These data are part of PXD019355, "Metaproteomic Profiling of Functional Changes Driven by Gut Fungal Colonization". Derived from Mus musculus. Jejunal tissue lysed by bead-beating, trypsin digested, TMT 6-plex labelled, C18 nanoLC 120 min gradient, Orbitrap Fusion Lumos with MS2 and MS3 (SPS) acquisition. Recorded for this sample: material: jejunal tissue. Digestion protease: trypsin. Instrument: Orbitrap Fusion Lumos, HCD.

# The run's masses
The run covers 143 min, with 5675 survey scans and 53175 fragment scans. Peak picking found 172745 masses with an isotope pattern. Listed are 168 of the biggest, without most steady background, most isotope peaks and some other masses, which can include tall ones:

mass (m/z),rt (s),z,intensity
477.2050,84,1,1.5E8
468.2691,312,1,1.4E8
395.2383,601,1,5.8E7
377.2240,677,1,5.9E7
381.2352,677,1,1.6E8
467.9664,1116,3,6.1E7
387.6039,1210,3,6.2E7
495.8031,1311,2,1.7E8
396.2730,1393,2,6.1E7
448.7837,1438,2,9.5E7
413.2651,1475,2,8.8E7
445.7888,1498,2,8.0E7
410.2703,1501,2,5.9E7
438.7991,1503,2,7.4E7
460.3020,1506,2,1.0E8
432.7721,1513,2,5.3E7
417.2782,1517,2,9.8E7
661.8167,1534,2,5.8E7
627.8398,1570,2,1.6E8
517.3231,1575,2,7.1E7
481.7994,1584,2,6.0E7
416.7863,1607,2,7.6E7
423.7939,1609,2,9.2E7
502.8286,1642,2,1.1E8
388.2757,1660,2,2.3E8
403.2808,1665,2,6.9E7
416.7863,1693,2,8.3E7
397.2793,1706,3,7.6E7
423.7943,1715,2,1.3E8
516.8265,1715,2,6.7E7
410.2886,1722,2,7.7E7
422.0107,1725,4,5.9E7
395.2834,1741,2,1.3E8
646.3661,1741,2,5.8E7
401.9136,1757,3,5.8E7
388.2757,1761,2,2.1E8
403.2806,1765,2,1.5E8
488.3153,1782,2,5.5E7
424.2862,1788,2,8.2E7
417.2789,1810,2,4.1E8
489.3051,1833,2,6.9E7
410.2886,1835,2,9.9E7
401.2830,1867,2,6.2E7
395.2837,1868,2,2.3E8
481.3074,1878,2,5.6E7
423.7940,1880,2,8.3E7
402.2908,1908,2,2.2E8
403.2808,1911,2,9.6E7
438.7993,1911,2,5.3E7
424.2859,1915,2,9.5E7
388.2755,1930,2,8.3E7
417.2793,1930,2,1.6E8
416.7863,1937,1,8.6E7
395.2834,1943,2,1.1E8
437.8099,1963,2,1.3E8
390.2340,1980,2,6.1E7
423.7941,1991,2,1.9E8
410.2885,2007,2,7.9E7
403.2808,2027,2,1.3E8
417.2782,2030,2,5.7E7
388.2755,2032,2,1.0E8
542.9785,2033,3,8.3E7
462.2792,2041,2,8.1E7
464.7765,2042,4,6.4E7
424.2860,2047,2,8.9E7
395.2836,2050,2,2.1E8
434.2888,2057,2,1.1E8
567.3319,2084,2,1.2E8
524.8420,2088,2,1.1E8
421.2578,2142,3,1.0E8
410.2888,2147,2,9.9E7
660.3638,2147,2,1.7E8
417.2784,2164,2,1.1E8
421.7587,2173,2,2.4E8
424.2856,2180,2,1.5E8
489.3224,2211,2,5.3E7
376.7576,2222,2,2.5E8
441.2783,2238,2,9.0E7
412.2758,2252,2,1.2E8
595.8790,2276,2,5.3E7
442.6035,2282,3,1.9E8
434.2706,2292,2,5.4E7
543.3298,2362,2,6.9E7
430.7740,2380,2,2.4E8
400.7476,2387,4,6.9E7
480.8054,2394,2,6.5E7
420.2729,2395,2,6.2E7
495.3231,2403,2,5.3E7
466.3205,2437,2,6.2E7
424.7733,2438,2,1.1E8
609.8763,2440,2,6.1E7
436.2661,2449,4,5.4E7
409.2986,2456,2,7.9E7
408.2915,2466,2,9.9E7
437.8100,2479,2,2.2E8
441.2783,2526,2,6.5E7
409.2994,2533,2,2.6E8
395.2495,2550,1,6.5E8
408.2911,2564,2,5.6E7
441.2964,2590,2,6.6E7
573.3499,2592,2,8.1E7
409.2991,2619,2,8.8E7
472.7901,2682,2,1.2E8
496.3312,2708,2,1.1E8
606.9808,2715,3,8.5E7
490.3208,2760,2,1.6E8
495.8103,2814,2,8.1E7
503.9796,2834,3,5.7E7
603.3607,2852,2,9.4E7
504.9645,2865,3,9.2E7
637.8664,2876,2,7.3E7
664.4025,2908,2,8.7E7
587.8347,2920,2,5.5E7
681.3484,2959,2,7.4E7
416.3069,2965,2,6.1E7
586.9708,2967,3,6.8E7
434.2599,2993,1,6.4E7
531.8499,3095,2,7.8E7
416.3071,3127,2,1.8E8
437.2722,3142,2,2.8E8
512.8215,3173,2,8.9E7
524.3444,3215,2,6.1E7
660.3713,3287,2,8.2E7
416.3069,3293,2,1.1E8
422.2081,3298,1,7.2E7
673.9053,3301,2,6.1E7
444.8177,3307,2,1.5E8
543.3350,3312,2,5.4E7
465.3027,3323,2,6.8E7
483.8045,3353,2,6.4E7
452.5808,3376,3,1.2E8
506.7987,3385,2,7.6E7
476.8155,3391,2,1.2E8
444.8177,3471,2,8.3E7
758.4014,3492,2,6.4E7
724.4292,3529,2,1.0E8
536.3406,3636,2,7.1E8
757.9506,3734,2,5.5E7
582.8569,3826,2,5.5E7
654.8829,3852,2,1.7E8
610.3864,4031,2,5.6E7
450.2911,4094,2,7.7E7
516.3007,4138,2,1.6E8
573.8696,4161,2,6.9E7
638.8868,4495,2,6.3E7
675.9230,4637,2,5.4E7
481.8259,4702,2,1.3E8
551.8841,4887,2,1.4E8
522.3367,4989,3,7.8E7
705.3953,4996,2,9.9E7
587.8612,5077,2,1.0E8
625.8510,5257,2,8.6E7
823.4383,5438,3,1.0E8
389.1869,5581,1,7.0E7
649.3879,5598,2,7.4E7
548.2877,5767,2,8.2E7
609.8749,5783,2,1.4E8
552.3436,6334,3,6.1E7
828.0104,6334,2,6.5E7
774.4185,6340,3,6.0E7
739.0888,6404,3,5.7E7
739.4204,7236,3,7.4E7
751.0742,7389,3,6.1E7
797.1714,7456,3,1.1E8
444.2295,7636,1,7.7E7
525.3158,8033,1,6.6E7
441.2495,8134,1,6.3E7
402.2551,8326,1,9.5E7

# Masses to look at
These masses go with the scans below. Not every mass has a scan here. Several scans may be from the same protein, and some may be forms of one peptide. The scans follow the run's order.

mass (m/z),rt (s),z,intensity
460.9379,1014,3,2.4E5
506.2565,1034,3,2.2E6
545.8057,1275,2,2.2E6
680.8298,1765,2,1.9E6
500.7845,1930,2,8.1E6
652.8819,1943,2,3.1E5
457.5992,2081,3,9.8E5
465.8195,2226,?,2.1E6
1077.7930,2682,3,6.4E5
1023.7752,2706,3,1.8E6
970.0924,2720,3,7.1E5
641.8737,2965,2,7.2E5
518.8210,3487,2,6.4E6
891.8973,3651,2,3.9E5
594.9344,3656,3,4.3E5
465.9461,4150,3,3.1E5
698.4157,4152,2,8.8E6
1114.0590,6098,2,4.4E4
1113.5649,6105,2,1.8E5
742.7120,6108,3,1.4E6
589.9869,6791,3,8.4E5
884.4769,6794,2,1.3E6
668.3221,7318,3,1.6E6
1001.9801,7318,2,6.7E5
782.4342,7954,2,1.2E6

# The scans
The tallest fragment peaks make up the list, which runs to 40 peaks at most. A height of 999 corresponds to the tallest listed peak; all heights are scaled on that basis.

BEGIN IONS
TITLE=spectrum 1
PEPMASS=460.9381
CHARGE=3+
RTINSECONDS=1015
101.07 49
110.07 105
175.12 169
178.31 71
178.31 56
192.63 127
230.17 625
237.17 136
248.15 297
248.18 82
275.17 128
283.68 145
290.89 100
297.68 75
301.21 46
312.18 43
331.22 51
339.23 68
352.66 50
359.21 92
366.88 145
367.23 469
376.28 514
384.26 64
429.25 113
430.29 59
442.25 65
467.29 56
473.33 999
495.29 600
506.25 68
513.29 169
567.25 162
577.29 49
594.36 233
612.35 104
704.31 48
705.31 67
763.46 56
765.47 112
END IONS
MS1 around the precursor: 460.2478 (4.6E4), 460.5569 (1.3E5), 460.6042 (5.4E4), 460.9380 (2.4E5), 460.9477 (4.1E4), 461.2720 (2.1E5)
Peak assignments: 376.28 = y1, 473.33 = y2, 237.17 = y2 2+, 367.23 = b1, 495.29 = b2, 248.15 = b2 2+, 594.36 = b3, 297.68 = b3 2+, 339.23 = a1, 467.29 = a2, 101.07 = Q immonium, 110.07 = H immonium, 230.17 = intact tag
Top candidate: [+229.1629]-HQVQADPK[+229.1629]
ID confidence: fairly high, 95%
Source protein: RUS family member 1 (Rusf1, Q91W34)

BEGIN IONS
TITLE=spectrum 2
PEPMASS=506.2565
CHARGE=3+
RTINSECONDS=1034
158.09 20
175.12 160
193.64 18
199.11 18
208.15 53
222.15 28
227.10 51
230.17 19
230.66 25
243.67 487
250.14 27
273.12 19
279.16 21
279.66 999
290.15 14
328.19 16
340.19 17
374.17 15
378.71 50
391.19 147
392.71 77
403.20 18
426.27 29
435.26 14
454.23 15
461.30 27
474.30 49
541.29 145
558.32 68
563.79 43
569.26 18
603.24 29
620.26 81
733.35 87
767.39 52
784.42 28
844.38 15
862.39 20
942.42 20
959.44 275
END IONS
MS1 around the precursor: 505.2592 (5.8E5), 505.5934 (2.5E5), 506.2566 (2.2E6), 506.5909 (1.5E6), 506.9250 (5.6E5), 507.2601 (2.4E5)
Peak assignments: 175.12 = y1, 290.15 = y2, 391.19 = y3, 620.26 = y5, 733.35 = y6, 862.39 = y7, 959.44 = y8, 193.64 = b1 2+, 222.15 = b2 2+, 558.32 = b3, 279.66 = b3 2+, 328.19 = b4 2+, 784.42 = b5, 392.71 = b5 2+, 563.79 = b8 2+, 158.09 = y1-NH3, 273.12 = y2-NH3, 374.17 = y3-NH3, 603.24 = y5-NH3, 844.38 = y7-H2O, 942.42 = y8-NH3, 426.27 = b2-NH3, 541.29 = b3-NH3, 767.39 = b5-NH3, 199.11 = internal PE-CO, 227.10 = internal PE, 340.19 = internal PEL, 454.23 = internal PELN, 569.26 = internal PELND, 230.17 = intact tag
Top candidate: [+229.1629]-RGDPELNDTDR
ID confidence: high, 99%
Source protein: Lactase/phlorizin hydrolase (Lct, F8VPT3)

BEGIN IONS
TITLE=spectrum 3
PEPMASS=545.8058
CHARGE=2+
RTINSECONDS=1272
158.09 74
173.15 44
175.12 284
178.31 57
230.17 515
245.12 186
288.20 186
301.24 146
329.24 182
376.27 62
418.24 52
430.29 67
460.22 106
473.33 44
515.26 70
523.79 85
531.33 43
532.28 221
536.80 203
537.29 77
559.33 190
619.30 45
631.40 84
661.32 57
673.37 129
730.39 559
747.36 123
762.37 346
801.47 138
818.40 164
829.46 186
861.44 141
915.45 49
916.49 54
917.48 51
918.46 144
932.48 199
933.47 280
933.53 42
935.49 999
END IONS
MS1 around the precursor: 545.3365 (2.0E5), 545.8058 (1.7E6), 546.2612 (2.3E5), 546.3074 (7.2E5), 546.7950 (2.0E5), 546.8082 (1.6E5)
Peak assignments: 175.12 = y1, 418.24 = y4, 532.28 = y5, 661.32 = y6, 762.37 = y7, 329.24 = b1, 430.29 = b2, 559.33 = b3, 673.37 = b4, 730.39 = b5, 829.46 = b6, 916.49 = b7, 158.09 = y1-NH3, 245.12 = y2-NH3, 515.26 = y5-NH3, 301.24 = a1, 531.33 = a3, 801.47 = a6, 536.80 = precursor-H2O 2+, 537.29 = precursor-NH3 2+, 230.17 = intact tag
Top candidate: [+229.1629]-VTENGVSR
ID confidence: high, 99%
Source protein: Lactase/phlorizin hydrolase (Lct, F8VPT3)

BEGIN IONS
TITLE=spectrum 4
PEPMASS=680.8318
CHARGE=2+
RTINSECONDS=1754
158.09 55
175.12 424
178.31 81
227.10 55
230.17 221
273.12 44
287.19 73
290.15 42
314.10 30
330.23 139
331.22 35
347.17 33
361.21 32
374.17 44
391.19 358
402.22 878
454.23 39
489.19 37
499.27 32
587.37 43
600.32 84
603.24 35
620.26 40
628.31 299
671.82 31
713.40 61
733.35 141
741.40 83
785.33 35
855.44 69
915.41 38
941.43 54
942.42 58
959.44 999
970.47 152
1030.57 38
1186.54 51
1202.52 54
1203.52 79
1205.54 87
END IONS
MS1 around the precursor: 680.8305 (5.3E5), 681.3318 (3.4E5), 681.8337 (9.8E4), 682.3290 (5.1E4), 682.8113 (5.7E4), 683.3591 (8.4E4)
Compared with scan 2, this peptide measures about 156.10 Da lighter. The peaks in common include that scan's y1, y2, y3, y5, y6 and y8. Shifted by that mass: scan 2's b3 to 402.22 (b2 here), b5 to 628.31 (b4 here).
Peak assignments: 175.12 = y1, 290.15 = y2, 391.19 = y3, 620.26 = y5, 733.35 = y6, 959.44 = y8, 287.19 = b1, 402.22 = b2, 499.27 = b3, 628.31 = b4, 741.40 = b5, 855.44 = b6, 970.47 = b7, 1186.54 = b9, 158.09 = y1-NH3, 273.12 = y2-NH3, 374.17 = y3-NH3, 489.19 = y4-NH3, 603.24 = y5-NH3, 941.43 = y8-H2O, 942.42 = y8-NH3, 600.32 = a4, 713.40 = a5, 671.82 = precursor-H2O 2+, 227.10 = internal PE, 454.23 = internal PELN, 230.17 = intact tag
Top candidate: [+229.1629]-GDPELNDTDR
ID confidence: high, 99%
Source protein: Lactase/phlorizin hydrolase (Lct, F8VPT3)

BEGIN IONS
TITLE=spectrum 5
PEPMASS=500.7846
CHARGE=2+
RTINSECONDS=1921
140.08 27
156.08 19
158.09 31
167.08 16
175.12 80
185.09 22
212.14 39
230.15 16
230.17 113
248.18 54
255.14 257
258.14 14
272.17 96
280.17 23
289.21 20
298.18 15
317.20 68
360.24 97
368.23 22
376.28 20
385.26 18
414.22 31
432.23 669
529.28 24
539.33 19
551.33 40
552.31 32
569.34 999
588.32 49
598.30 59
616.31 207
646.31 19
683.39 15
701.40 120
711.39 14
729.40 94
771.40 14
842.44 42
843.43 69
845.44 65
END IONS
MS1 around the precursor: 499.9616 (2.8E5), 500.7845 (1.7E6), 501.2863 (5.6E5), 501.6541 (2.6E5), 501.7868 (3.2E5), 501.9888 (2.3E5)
Peak assignments: 175.12 = y1, 272.17 = y2, 385.26 = y3, 569.34 = y5, 317.20 = b1, 432.23 = b2, 529.28 = b3, 616.31 = b4, 729.40 = b5, 158.09 = y1-NH3, 255.14 = y2-NH3, 368.23 = y3-NH3, 551.33 = y5-H2O, 552.31 = y5-NH3, 414.22 = b2-H2O, 598.30 = b4-H2O, 711.39 = b5-H2O, 289.21 = a1, 588.32 = a4, 701.40 = a5, 167.08 = internal PS-H2O, 185.09 = internal PS, 280.17 = internal PSL-H2O, 298.18 = internal PSL, 230.17 = intact tag
Top candidate: [+229.1629]-SDPSLPR
ID confidence: high, 99%
Source protein: Lactase/phlorizin hydrolase (Lct, F8VPT3)

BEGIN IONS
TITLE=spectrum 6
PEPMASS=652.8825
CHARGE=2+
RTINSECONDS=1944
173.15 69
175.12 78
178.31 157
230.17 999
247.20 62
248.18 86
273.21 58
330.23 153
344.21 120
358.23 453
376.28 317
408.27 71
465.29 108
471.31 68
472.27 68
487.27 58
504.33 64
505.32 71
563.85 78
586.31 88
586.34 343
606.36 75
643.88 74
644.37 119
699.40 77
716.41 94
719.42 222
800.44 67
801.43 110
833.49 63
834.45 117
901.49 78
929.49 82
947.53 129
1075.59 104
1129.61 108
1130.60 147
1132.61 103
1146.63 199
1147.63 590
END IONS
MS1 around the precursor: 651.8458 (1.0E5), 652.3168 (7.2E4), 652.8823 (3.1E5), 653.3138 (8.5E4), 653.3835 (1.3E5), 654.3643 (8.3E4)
Peak assignments: 376.28 = y1, 505.32 = y2, 606.36 = y3, 833.49 = y5, 344.21 = b1, 472.27 = b2, 586.31 = b3, 699.40 = b4, 800.44 = b5, 929.49 = b6, 901.49 = a6, 643.88 = precursor-H2O 2+, 644.37 = precursor-NH3 2+, 230.17 = intact tag
Top candidate: [+229.1629]-NQNLTEK[+229.1629]
ID confidence: fairly high, 95%
Source protein: Early endosome antigen 1 (Eea1, Q8BL66)

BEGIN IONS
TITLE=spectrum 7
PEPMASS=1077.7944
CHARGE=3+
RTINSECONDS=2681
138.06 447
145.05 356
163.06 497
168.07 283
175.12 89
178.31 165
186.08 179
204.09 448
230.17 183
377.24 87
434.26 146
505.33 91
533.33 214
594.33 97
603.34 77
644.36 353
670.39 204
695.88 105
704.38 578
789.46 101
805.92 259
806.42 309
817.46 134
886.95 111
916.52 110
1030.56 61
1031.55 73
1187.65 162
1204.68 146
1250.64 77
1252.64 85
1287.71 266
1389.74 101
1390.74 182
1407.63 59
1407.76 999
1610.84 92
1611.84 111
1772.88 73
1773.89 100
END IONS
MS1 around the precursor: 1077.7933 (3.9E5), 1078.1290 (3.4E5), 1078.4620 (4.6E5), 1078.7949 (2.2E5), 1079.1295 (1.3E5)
Peak assignments: 175.12 = y1, 377.24 = b1, 434.26 = b2, 533.33 = b3, 670.39 = b4, 817.46 = b5, 916.52 = b6, 1030.56 = b7, 505.33 = a3, 789.46 = a5, 138.06 = HexNAc fragment, 168.07 = HexNAc-2H2O, 186.08 = HexNAc-H2O, 204.09 = HexNAc, 704.38 = Y1 2+, 805.92 = Y2 2+, 886.95 = Y3 2+, 1204.68 = Y0, 1407.76 = Y1, 1610.84 = Y2, 1772.88 = Y3, 230.17 = intact tag, 806.42 = Y2 2+ isotope, 1611.84 = Y2 isotope, 1773.89 = Y3 isotope
Top candidate: [+229.1629]-FGVHFVN[+2026.6870]R
ID confidence: fairly high, 90%
Source protein: Lactase/phlorizin hydrolase (Lct, F8VPT3)

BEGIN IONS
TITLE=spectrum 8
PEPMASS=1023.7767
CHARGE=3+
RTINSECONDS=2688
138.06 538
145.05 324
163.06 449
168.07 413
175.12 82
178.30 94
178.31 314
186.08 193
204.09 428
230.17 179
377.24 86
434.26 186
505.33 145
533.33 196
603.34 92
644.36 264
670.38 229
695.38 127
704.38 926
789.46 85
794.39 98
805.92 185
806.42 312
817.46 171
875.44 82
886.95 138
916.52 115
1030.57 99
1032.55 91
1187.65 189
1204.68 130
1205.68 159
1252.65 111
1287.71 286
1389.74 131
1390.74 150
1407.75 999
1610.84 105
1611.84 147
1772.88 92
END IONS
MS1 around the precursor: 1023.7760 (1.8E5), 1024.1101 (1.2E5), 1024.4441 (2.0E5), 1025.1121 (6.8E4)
Peak assignments: 175.12 = y1, 377.24 = b1, 434.26 = b2, 533.33 = b3, 670.38 = b4, 817.46 = b5, 916.52 = b6, 1030.57 = b7, 505.33 = a3, 789.46 = a5, 138.06 = HexNAc fragment, 168.07 = HexNAc-2H2O, 186.08 = HexNAc-H2O, 204.09 = HexNAc, 704.38 = Y1 2+, 805.92 = Y2 2+, 886.95 = Y3 2+, 1204.68 = Y0, 1407.75 = Y1, 1610.84 = Y2, 1772.88 = Y3, 230.17 = intact tag, 806.42 = Y2 2+ isotope, 1205.68 = Y0 isotope, 1611.84 = Y2 isotope
Top candidate: [+229.1629]-FGVHFVN[+1864.6342]R
ID confidence: fairly high, 90%
Source protein: Lactase/phlorizin hydrolase (Lct, F8VPT3)

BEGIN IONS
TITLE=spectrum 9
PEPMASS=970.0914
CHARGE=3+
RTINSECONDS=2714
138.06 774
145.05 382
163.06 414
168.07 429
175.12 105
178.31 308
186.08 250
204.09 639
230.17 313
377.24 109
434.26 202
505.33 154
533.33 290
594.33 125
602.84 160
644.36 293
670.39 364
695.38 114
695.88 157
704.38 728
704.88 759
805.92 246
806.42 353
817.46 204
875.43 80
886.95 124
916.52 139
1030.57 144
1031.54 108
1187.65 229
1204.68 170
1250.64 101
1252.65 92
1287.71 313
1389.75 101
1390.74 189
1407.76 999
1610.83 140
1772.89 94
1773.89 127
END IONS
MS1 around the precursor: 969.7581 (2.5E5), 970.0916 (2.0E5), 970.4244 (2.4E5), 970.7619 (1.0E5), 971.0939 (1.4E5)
Peak assignments: 175.12 = y1, 377.24 = b1, 434.26 = b2, 533.33 = b3, 670.39 = b4, 817.46 = b5, 916.52 = b6, 1030.57 = b7, 505.33 = a3, 138.06 = HexNAc fragment, 168.07 = HexNAc-2H2O, 186.08 = HexNAc-H2O, 204.09 = HexNAc, 602.84 = Y0 2+, 704.38 = Y1 2+, 805.92 = Y2 2+, 886.95 = Y3 2+, 1204.68 = Y0, 1407.76 = Y1, 1610.83 = Y2, 1772.89 = Y3, 230.17 = intact tag, 704.88 = Y1 2+ isotope, 806.42 = Y2 2+ isotope, 1773.89 = Y3 isotope
Top candidate: [+229.1629]-FGVHFVN[+1702.5813]R picked at isotope +1
ID confidence: fairly high, 90%
Source protein: Lactase/phlorizin hydrolase (Lct, F8VPT3)

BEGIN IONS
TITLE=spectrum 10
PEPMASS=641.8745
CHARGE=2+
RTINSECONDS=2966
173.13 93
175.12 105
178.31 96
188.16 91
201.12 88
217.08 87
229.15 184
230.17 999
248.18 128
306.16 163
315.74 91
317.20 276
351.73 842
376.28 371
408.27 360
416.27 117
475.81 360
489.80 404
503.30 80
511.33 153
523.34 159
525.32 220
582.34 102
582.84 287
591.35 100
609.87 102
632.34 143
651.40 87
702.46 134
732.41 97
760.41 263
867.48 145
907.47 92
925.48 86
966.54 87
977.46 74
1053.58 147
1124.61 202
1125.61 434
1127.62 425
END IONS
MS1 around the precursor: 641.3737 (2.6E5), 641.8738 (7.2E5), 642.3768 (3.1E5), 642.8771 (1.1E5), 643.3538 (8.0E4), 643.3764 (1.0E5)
Peak assignments: 376.28 = y1, 523.34 = y2, 651.40 = y3, 867.48 = y5, 966.54 = y6, 317.20 = b1, 416.27 = b2, 503.30 = b3, 632.34 = b4, 760.41 = b5, 907.47 = b6, 732.41 = a5, 230.17 = intact tag
Top candidate: [+229.1629]-SVSEQFK[+229.1629]
ID confidence: high, 99%
Source protein: ATPase GET3 (Get3, O54984)

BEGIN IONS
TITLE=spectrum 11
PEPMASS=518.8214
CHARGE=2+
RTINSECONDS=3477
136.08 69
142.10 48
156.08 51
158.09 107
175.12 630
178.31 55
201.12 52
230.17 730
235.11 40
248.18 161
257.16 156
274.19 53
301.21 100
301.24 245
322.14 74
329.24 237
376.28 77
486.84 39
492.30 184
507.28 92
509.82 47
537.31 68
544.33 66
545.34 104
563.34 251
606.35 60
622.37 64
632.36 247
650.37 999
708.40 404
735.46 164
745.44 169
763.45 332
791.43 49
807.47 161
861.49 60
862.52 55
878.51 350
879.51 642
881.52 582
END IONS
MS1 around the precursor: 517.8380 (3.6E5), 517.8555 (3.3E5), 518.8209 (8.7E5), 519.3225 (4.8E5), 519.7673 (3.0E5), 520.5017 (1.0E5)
Peak assignments: 175.12 = y1, 274.19 = y2, 545.34 = y5, 708.40 = y6, 329.24 = b1, 492.30 = b2, 563.34 = b3, 650.37 = b4, 763.45 = b5, 862.52 = b6, 158.09 = y1-NH3, 257.16 = y2-NH3, 632.36 = b4-H2O, 745.44 = b5-H2O, 301.24 = a1, 622.37 = a4, 735.46 = a5, 509.82 = precursor-H2O 2+, 201.12 = internal SI, 235.11 = internal YA, 322.14 = internal YAS, 136.08 = Y immonium, 230.17 = intact tag
Top candidate: [+229.1629]-VYASIVR
ID confidence: high, 99%
Source protein: Lactase/phlorizin hydrolase (Lct, F8VPT3)

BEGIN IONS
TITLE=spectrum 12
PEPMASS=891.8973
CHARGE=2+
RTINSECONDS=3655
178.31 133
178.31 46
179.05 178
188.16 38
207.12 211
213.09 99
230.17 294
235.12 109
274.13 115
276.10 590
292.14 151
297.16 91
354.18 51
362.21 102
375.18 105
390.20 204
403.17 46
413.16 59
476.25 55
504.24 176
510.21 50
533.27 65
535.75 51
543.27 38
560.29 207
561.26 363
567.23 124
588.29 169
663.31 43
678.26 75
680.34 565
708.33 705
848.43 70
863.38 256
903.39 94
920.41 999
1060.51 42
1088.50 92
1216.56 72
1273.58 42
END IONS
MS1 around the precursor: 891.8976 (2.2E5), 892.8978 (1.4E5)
Peak assignments: 179.05 = y1, 276.10 = y2, 413.16 = y3, 510.21 = y4, 567.23 = y5, 863.38 = y8, 390.20 = b1, 504.24 = b2, 561.26 = b3, 708.33 = b4, 920.41 = b6, 1088.50 = b8, 1216.56 = b9, 1273.58 = b10, 678.26 = y6-NH3, 903.39 = b6-NH3, 362.21 = a1, 476.25 = a2, 533.27 = a3, 680.34 = a4, 1060.51 = a8, 207.12 = internal PH-CO, 213.09 = internal PD, 235.12 = internal PH, 292.14 = internal GPH, 297.16 = internal PAQ, 354.18 = internal PAQG, 588.29 = internal PAQGPH, 230.17 = intact tag
Top candidate: [+229.1629]-C[+57.0215]NGFPDPAQGPHPC[+57.0215]
ID confidence: high, 99%
Source protein: Lactase/phlorizin hydrolase (Lct, F8VPT3)

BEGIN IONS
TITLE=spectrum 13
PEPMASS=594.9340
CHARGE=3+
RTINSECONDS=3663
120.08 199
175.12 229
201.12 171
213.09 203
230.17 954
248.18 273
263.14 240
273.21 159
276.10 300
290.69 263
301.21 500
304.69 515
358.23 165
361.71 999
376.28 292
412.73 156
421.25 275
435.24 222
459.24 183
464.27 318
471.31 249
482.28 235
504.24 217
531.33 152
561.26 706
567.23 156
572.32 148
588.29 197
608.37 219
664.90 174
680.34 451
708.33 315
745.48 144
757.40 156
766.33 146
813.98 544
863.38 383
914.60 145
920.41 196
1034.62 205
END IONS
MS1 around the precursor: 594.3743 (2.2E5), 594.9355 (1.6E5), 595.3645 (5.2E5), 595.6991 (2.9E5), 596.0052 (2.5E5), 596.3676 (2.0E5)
Same neutral mass as scan 12, in a different charge state and at about the same time. Shared peaks include scan 12's b2, b3, b4, b6, y2, y5 and y8.
Peak assignments: 276.10 = y2, 567.23 = y5, 766.33 = y7, 863.38 = y8, 504.24 = b2, 561.26 = b3, 708.33 = b4, 920.41 = b6, 680.34 = a4, 588.29 = internal PAQGPH, 120.08 = F immonium, 230.17 = intact tag
Top candidate: [+229.1629]-C[+57.0215]NGFPDPAQGPHPC[+57.0215]
ID confidence: high, 99%
Source protein: Lactase/phlorizin hydrolase (Lct, F8VPT3)

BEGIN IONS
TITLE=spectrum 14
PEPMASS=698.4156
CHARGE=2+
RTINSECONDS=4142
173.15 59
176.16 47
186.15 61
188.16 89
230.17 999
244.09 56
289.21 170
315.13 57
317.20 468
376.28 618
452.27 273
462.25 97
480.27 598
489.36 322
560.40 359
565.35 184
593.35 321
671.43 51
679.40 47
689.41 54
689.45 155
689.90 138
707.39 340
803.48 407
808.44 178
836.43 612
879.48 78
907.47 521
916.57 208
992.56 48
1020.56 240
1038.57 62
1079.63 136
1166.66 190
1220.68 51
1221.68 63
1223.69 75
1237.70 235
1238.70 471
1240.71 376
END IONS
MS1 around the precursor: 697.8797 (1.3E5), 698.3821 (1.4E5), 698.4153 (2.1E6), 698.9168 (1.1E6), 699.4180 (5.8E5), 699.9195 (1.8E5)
Peak assignments: 376.28 = y1, 489.36 = y2, 560.40 = y3, 689.45 = y4, 803.48 = y5, 916.57 = y6, 1079.63 = y7, 317.20 = b1, 480.27 = b2, 593.35 = b3, 707.39 = b4, 836.43 = b5, 907.47 = b6, 1020.56 = b7, 671.43 = y4-H2O, 462.25 = b2-H2O, 289.21 = a1, 452.27 = a2, 565.35 = a3, 679.40 = a4, 808.44 = a5, 879.48 = a6, 992.56 = a7, 689.41 = precursor-H2O 2+, 689.90 = precursor-NH3 2+, 244.09 = internal NE, 315.13 = internal NEA, 230.17 = intact tag
Top candidate: [+229.1629]-SYINEALK[+229.1629]
ID confidence: high, 99%
Source protein: Lactase/phlorizin hydrolase (Lct, F8VPT3)

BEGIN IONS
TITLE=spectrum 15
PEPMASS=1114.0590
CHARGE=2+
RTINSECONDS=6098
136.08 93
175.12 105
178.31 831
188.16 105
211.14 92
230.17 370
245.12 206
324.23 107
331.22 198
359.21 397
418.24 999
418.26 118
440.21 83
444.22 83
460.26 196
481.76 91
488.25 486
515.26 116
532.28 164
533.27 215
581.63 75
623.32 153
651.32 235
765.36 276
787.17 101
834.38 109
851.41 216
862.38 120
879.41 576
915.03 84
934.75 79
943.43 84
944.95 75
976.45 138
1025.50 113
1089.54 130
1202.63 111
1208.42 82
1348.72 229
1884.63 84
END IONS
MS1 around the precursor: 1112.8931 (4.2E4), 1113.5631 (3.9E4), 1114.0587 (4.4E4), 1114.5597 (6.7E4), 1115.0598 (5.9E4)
Peak assignments: 175.12 = y1, 418.24 = y4, 533.27 = y5, 1025.50 = y9, 1348.72 = y12, 359.21 = b1, 488.25 = b2, 651.32 = b3, 765.36 = b4, 879.41 = b5, 976.45 = b6, 1089.54 = b7, 1202.63 = b8, 245.12 = y2-NH3, 515.26 = y5-H2O, 862.38 = b5-NH3, 331.22 = a1, 460.26 = a2, 623.32 = a3, 851.41 = a5, 211.14 = internal PL, 324.23 = internal PLI, 136.08 = Y immonium, 230.17 = intact tag
Top candidate: [+229.1629]-EEYNNPLIYVTEN[+0.9840]GVSR
ID confidence: fairly high, 95%
Source protein: Lactase/phlorizin hydrolase (Lct, F8VPT3)

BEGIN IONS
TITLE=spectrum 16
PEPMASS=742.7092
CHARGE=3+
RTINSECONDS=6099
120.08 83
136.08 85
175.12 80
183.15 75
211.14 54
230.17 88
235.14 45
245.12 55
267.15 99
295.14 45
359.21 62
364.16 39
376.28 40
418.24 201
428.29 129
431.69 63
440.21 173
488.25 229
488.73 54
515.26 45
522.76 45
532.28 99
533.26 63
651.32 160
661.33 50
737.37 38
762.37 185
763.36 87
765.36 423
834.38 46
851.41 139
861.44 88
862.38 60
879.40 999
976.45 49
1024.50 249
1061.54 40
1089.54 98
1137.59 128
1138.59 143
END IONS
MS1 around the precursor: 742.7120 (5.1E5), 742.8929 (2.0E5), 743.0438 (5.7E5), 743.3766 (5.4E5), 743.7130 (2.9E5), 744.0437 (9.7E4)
Against scan 15, this peptide measures about 1.00 Da lighter. The peaks in common include scan 15's b2, b3, b4, b5, b6, b7, y1 and y4. Moved by the same mass: that scan's y9 to 1024.50.
Peak assignments: 175.12 = y1, 418.24 = y4, 532.28 = y5, 661.33 = y6, 762.37 = y7, 861.44 = y8, 1024.50 = y9, 1137.59 = y10, 359.21 = b1, 488.25 = b2, 651.32 = b3, 765.36 = b4, 879.40 = b5, 976.45 = b6, 1089.54 = b7, 245.12 = y2-NH3, 515.26 = y5-NH3, 862.38 = b5-NH3, 737.37 = a4, 851.41 = a5, 1061.54 = a7, 183.15 = internal PL-CO, 211.14 = internal PL, 136.08 = Y immonium, 230.17 = intact tag, 1138.59 = y10 isotope
Top candidate: [+229.1629]-EEYNNPLIYVTENGVSR
ID confidence: high, 99%
Source protein: Lactase/phlorizin hydrolase (Lct, F8VPT3)

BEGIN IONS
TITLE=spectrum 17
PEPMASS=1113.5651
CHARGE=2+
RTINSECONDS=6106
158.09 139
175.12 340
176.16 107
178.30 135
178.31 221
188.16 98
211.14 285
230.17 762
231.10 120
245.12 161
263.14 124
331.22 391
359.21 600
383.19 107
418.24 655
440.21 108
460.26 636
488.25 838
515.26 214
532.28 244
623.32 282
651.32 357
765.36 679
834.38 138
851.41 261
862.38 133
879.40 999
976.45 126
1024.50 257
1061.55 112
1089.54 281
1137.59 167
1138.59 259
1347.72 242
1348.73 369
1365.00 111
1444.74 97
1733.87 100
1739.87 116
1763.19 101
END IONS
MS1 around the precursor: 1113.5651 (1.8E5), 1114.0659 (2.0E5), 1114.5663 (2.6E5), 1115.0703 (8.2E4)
The same neutral mass as scan 16, in a different charge state and at about the same time. The peaks in common include scan 16's b5, b6, b7, y1, y4, y5, y9 and y10.
Peak assignments: 175.12 = y1, 418.24 = y4, 532.28 = y5, 1024.50 = y9, 1137.59 = y10, 1347.72 = y12, 359.21 = b1, 488.25 = b2, 651.32 = b3, 765.36 = b4, 879.40 = b5, 976.45 = b6, 1089.54 = b7, 158.09 = y1-NH3, 245.12 = y2-NH3, 515.26 = y5-NH3, 1444.74 = y13-NH3, 862.38 = b5-NH3, 331.22 = a1, 460.26 = a2, 623.32 = a3, 851.41 = a5, 1061.55 = a7, 211.14 = internal PL, 231.10 = internal TE, 263.14 = internal YV, 230.17 = intact tag, 1348.73 = y12 isotope
Top candidate: [+229.1629]-EEYNNPLIYVTENGVSR
ID confidence: high, 99%
Source protein: Lactase/phlorizin hydrolase (Lct, F8VPT3)

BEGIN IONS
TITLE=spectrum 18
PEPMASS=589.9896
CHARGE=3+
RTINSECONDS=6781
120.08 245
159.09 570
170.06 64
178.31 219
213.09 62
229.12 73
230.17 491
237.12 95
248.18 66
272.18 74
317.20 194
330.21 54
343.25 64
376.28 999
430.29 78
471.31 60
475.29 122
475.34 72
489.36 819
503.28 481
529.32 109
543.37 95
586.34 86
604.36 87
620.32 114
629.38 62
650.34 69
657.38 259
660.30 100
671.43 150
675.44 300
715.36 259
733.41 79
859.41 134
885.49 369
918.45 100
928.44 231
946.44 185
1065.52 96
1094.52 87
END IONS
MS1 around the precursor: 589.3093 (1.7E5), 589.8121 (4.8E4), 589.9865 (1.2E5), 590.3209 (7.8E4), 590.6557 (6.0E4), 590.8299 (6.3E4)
Peak assignments: 376.28 = y1, 489.36 = y2, 675.44 = y3, 317.20 = b1, 503.28 = b2, 715.36 = b4, 859.41 = b6, 946.44 = b7, 928.44 = b7-H2O, 475.29 = a2, 918.45 = a7, 213.09 = internal PD, 120.08 = F immonium, 159.09 = W immonium, 230.17 = intact tag
Top candidate: [+229.1629]-SWPDSGSFWLK[+229.1629]
ID confidence: high, 99%
Source protein: Lactase/phlorizin hydrolase (Lct, F8VPT3)

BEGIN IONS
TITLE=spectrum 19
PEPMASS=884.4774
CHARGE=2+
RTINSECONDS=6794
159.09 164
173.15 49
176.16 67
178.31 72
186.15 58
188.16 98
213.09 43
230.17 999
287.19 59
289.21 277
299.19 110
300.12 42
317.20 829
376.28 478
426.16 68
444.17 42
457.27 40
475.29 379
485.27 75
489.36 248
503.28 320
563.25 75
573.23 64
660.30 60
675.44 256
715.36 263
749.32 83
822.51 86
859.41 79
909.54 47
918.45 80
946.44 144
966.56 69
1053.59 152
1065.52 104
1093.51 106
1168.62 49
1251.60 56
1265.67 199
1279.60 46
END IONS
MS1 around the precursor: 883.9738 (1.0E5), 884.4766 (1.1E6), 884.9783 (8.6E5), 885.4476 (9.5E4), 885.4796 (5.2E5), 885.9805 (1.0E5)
The same neutral mass as scan 18, in a different charge state and at about the same time. Shared peaks include that scan's b1, b2, b4, b6, b7, y1, y2 and y3.
Peak assignments: 376.28 = y1, 489.36 = y2, 675.44 = y3, 822.51 = y4, 909.54 = y5, 966.56 = y6, 1053.59 = y7, 1168.62 = y8, 1265.67 = y9, 317.20 = b1, 503.28 = b2, 715.36 = b4, 859.41 = b6, 946.44 = b7, 1093.51 = b8, 1279.60 = b9, 485.27 = b2-H2O, 289.21 = a1, 475.29 = a2, 918.45 = a7, 1065.52 = a8, 1251.60 = a9, 213.09 = internal PD, 300.12 = internal PDS, 444.17 = internal PDSGS, 159.09 = W immonium, 230.17 = intact tag
Top candidate: [+229.1629]-SWPDSGSFWLK[+229.1629]
ID confidence: high, 99%
Source protein: Lactase/phlorizin hydrolase (Lct, F8VPT3)

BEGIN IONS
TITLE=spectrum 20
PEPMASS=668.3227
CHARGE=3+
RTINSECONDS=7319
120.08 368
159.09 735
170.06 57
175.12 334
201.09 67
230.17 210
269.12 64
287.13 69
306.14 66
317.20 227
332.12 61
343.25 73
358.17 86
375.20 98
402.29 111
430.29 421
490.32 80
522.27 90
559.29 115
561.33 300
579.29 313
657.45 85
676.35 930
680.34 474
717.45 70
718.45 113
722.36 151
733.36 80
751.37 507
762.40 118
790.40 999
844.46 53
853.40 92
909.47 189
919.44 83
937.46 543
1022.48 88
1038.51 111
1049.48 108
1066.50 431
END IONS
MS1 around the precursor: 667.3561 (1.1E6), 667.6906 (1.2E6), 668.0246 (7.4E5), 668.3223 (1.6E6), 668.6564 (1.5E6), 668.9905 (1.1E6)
Peak assignments: 175.12 = y1, 375.20 = y3, 522.27 = y4, 579.29 = y5, 680.34 = y6, 751.37 = y7, 317.20 = b1, 430.29 = b2, 561.33 = b3, 676.35 = b4, 790.40 = b5, 937.46 = b6, 1066.50 = b7, 287.13 = y2-NH3, 358.17 = y3-NH3, 733.36 = y7-H2O, 1049.48 = b7-NH3, 402.29 = a2, 762.40 = a5, 909.47 = a6, 1038.51 = a7, 201.09 = internal AE, 306.14 = internal TGF, 120.08 = F immonium, 159.09 = W immonium, 230.17 = intact tag
Top candidate: [+229.1629]-SIMDNFEWATGFAER
ID confidence: high, 99%
Source protein: Lactase/phlorizin hydrolase (Lct, F8VPT3)

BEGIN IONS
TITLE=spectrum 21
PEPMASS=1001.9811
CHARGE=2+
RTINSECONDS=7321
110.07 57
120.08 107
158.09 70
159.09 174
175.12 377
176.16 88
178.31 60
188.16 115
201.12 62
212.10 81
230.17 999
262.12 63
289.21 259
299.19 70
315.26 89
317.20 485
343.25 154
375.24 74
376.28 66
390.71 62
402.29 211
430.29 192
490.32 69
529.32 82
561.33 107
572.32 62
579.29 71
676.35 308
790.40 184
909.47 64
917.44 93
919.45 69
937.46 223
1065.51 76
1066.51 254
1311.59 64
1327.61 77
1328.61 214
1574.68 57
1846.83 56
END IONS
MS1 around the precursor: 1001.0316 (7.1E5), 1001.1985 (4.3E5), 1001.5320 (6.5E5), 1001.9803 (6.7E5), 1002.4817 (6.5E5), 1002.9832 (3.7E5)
Same neutral mass as scan 20, at another charge and at about the same time. Shared peaks include that scan's b2, b3, b4, b5, b6, b7, y1 and y5.
Peak assignments: 175.12 = y1, 579.29 = y5, 1327.61 = y11, 317.20 = b1, 430.29 = b2, 561.33 = b3, 676.35 = b4, 790.40 = b5, 937.46 = b6, 1066.51 = b7, 158.09 = y1-NH3, 919.45 = b6-H2O, 289.21 = a1, 402.29 = a2, 909.47 = a6, 262.12 = internal NF, 120.08 = F immonium, 159.09 = W immonium, 230.17 = intact tag
Top candidate: [+229.1629]-SIMDNFEWATGFAER
ID confidence: high, 99%
Source protein: Lactase/phlorizin hydrolase (Lct, F8VPT3)

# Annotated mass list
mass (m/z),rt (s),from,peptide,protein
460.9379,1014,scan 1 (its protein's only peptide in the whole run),[+229.1629]-HQVQADPK[+229.1629],Rusf1 (rests on one peptide)
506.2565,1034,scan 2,[+229.1629]-RGDPELNDTDR,Lct
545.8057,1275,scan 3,[+229.1629]-VTENGVSR,Lct
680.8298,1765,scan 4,[+229.1629]-GDPELNDTDR,Lct
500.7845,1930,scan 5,[+229.1629]-SDPSLPR,Lct
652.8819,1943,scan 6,[+229.1629]-NQNLTEK[+229.1629],Eea1
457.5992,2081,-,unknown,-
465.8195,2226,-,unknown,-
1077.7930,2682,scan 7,[+229.1629]-FGVHFVN[+2026.6870]R,Lct
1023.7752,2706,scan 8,[+229.1629]-FGVHFVN[+1864.6342]R,Lct
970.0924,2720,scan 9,[+229.1629]-FGVHFVN[+1702.5813]R picked at isotope +1,Lct
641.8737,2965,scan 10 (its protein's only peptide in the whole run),[+229.1629]-SVSEQFK[+229.1629],Get3 (rests on one peptide)
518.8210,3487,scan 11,[+229.1629]-VYASIVR,Lct
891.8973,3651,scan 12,[+229.1629]-C[+57.0215]NGFPDPAQGPHPC[+57.0215],Lct
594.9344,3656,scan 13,[+229.1629]-C[+57.0215]NGFPDPAQGPHPC[+57.0215],Lct
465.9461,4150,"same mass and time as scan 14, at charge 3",[+229.1629]-SYINEALK[+229.1629],Lct
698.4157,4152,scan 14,[+229.1629]-SYINEALK[+229.1629],Lct
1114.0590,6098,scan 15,[+229.1629]-EEYNNPLIYVTEN[+0.9840]GVSR,Lct
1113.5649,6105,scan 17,[+229.1629]-EEYNNPLIYVTENGVSR,Lct
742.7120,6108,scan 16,[+229.1629]-EEYNNPLIYVTENGVSR,Lct
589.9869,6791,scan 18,[+229.1629]-SWPDSGSFWLK[+229.1629],Lct
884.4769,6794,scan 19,[+229.1629]-SWPDSGSFWLK[+229.1629],Lct
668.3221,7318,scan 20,[+229.1629]-SIMDNFEWATGFAER,Lct
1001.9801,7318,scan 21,[+229.1629]-SIMDNFEWATGFAER,Lct
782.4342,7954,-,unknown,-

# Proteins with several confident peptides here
- Scans 2, 3, 4, 5, 7, 8, 9, 11, 12, 13, 14, 15, 16, 17, 18, 19, 20 and 21: 11 peptides of Lactase/phlorizin hydrolase (Lct, F8VPT3). These scans cover residues 1717-1727, 1742-1769, 1775-1782, 1797-1826 and 1834-1854 of its 1931 residues.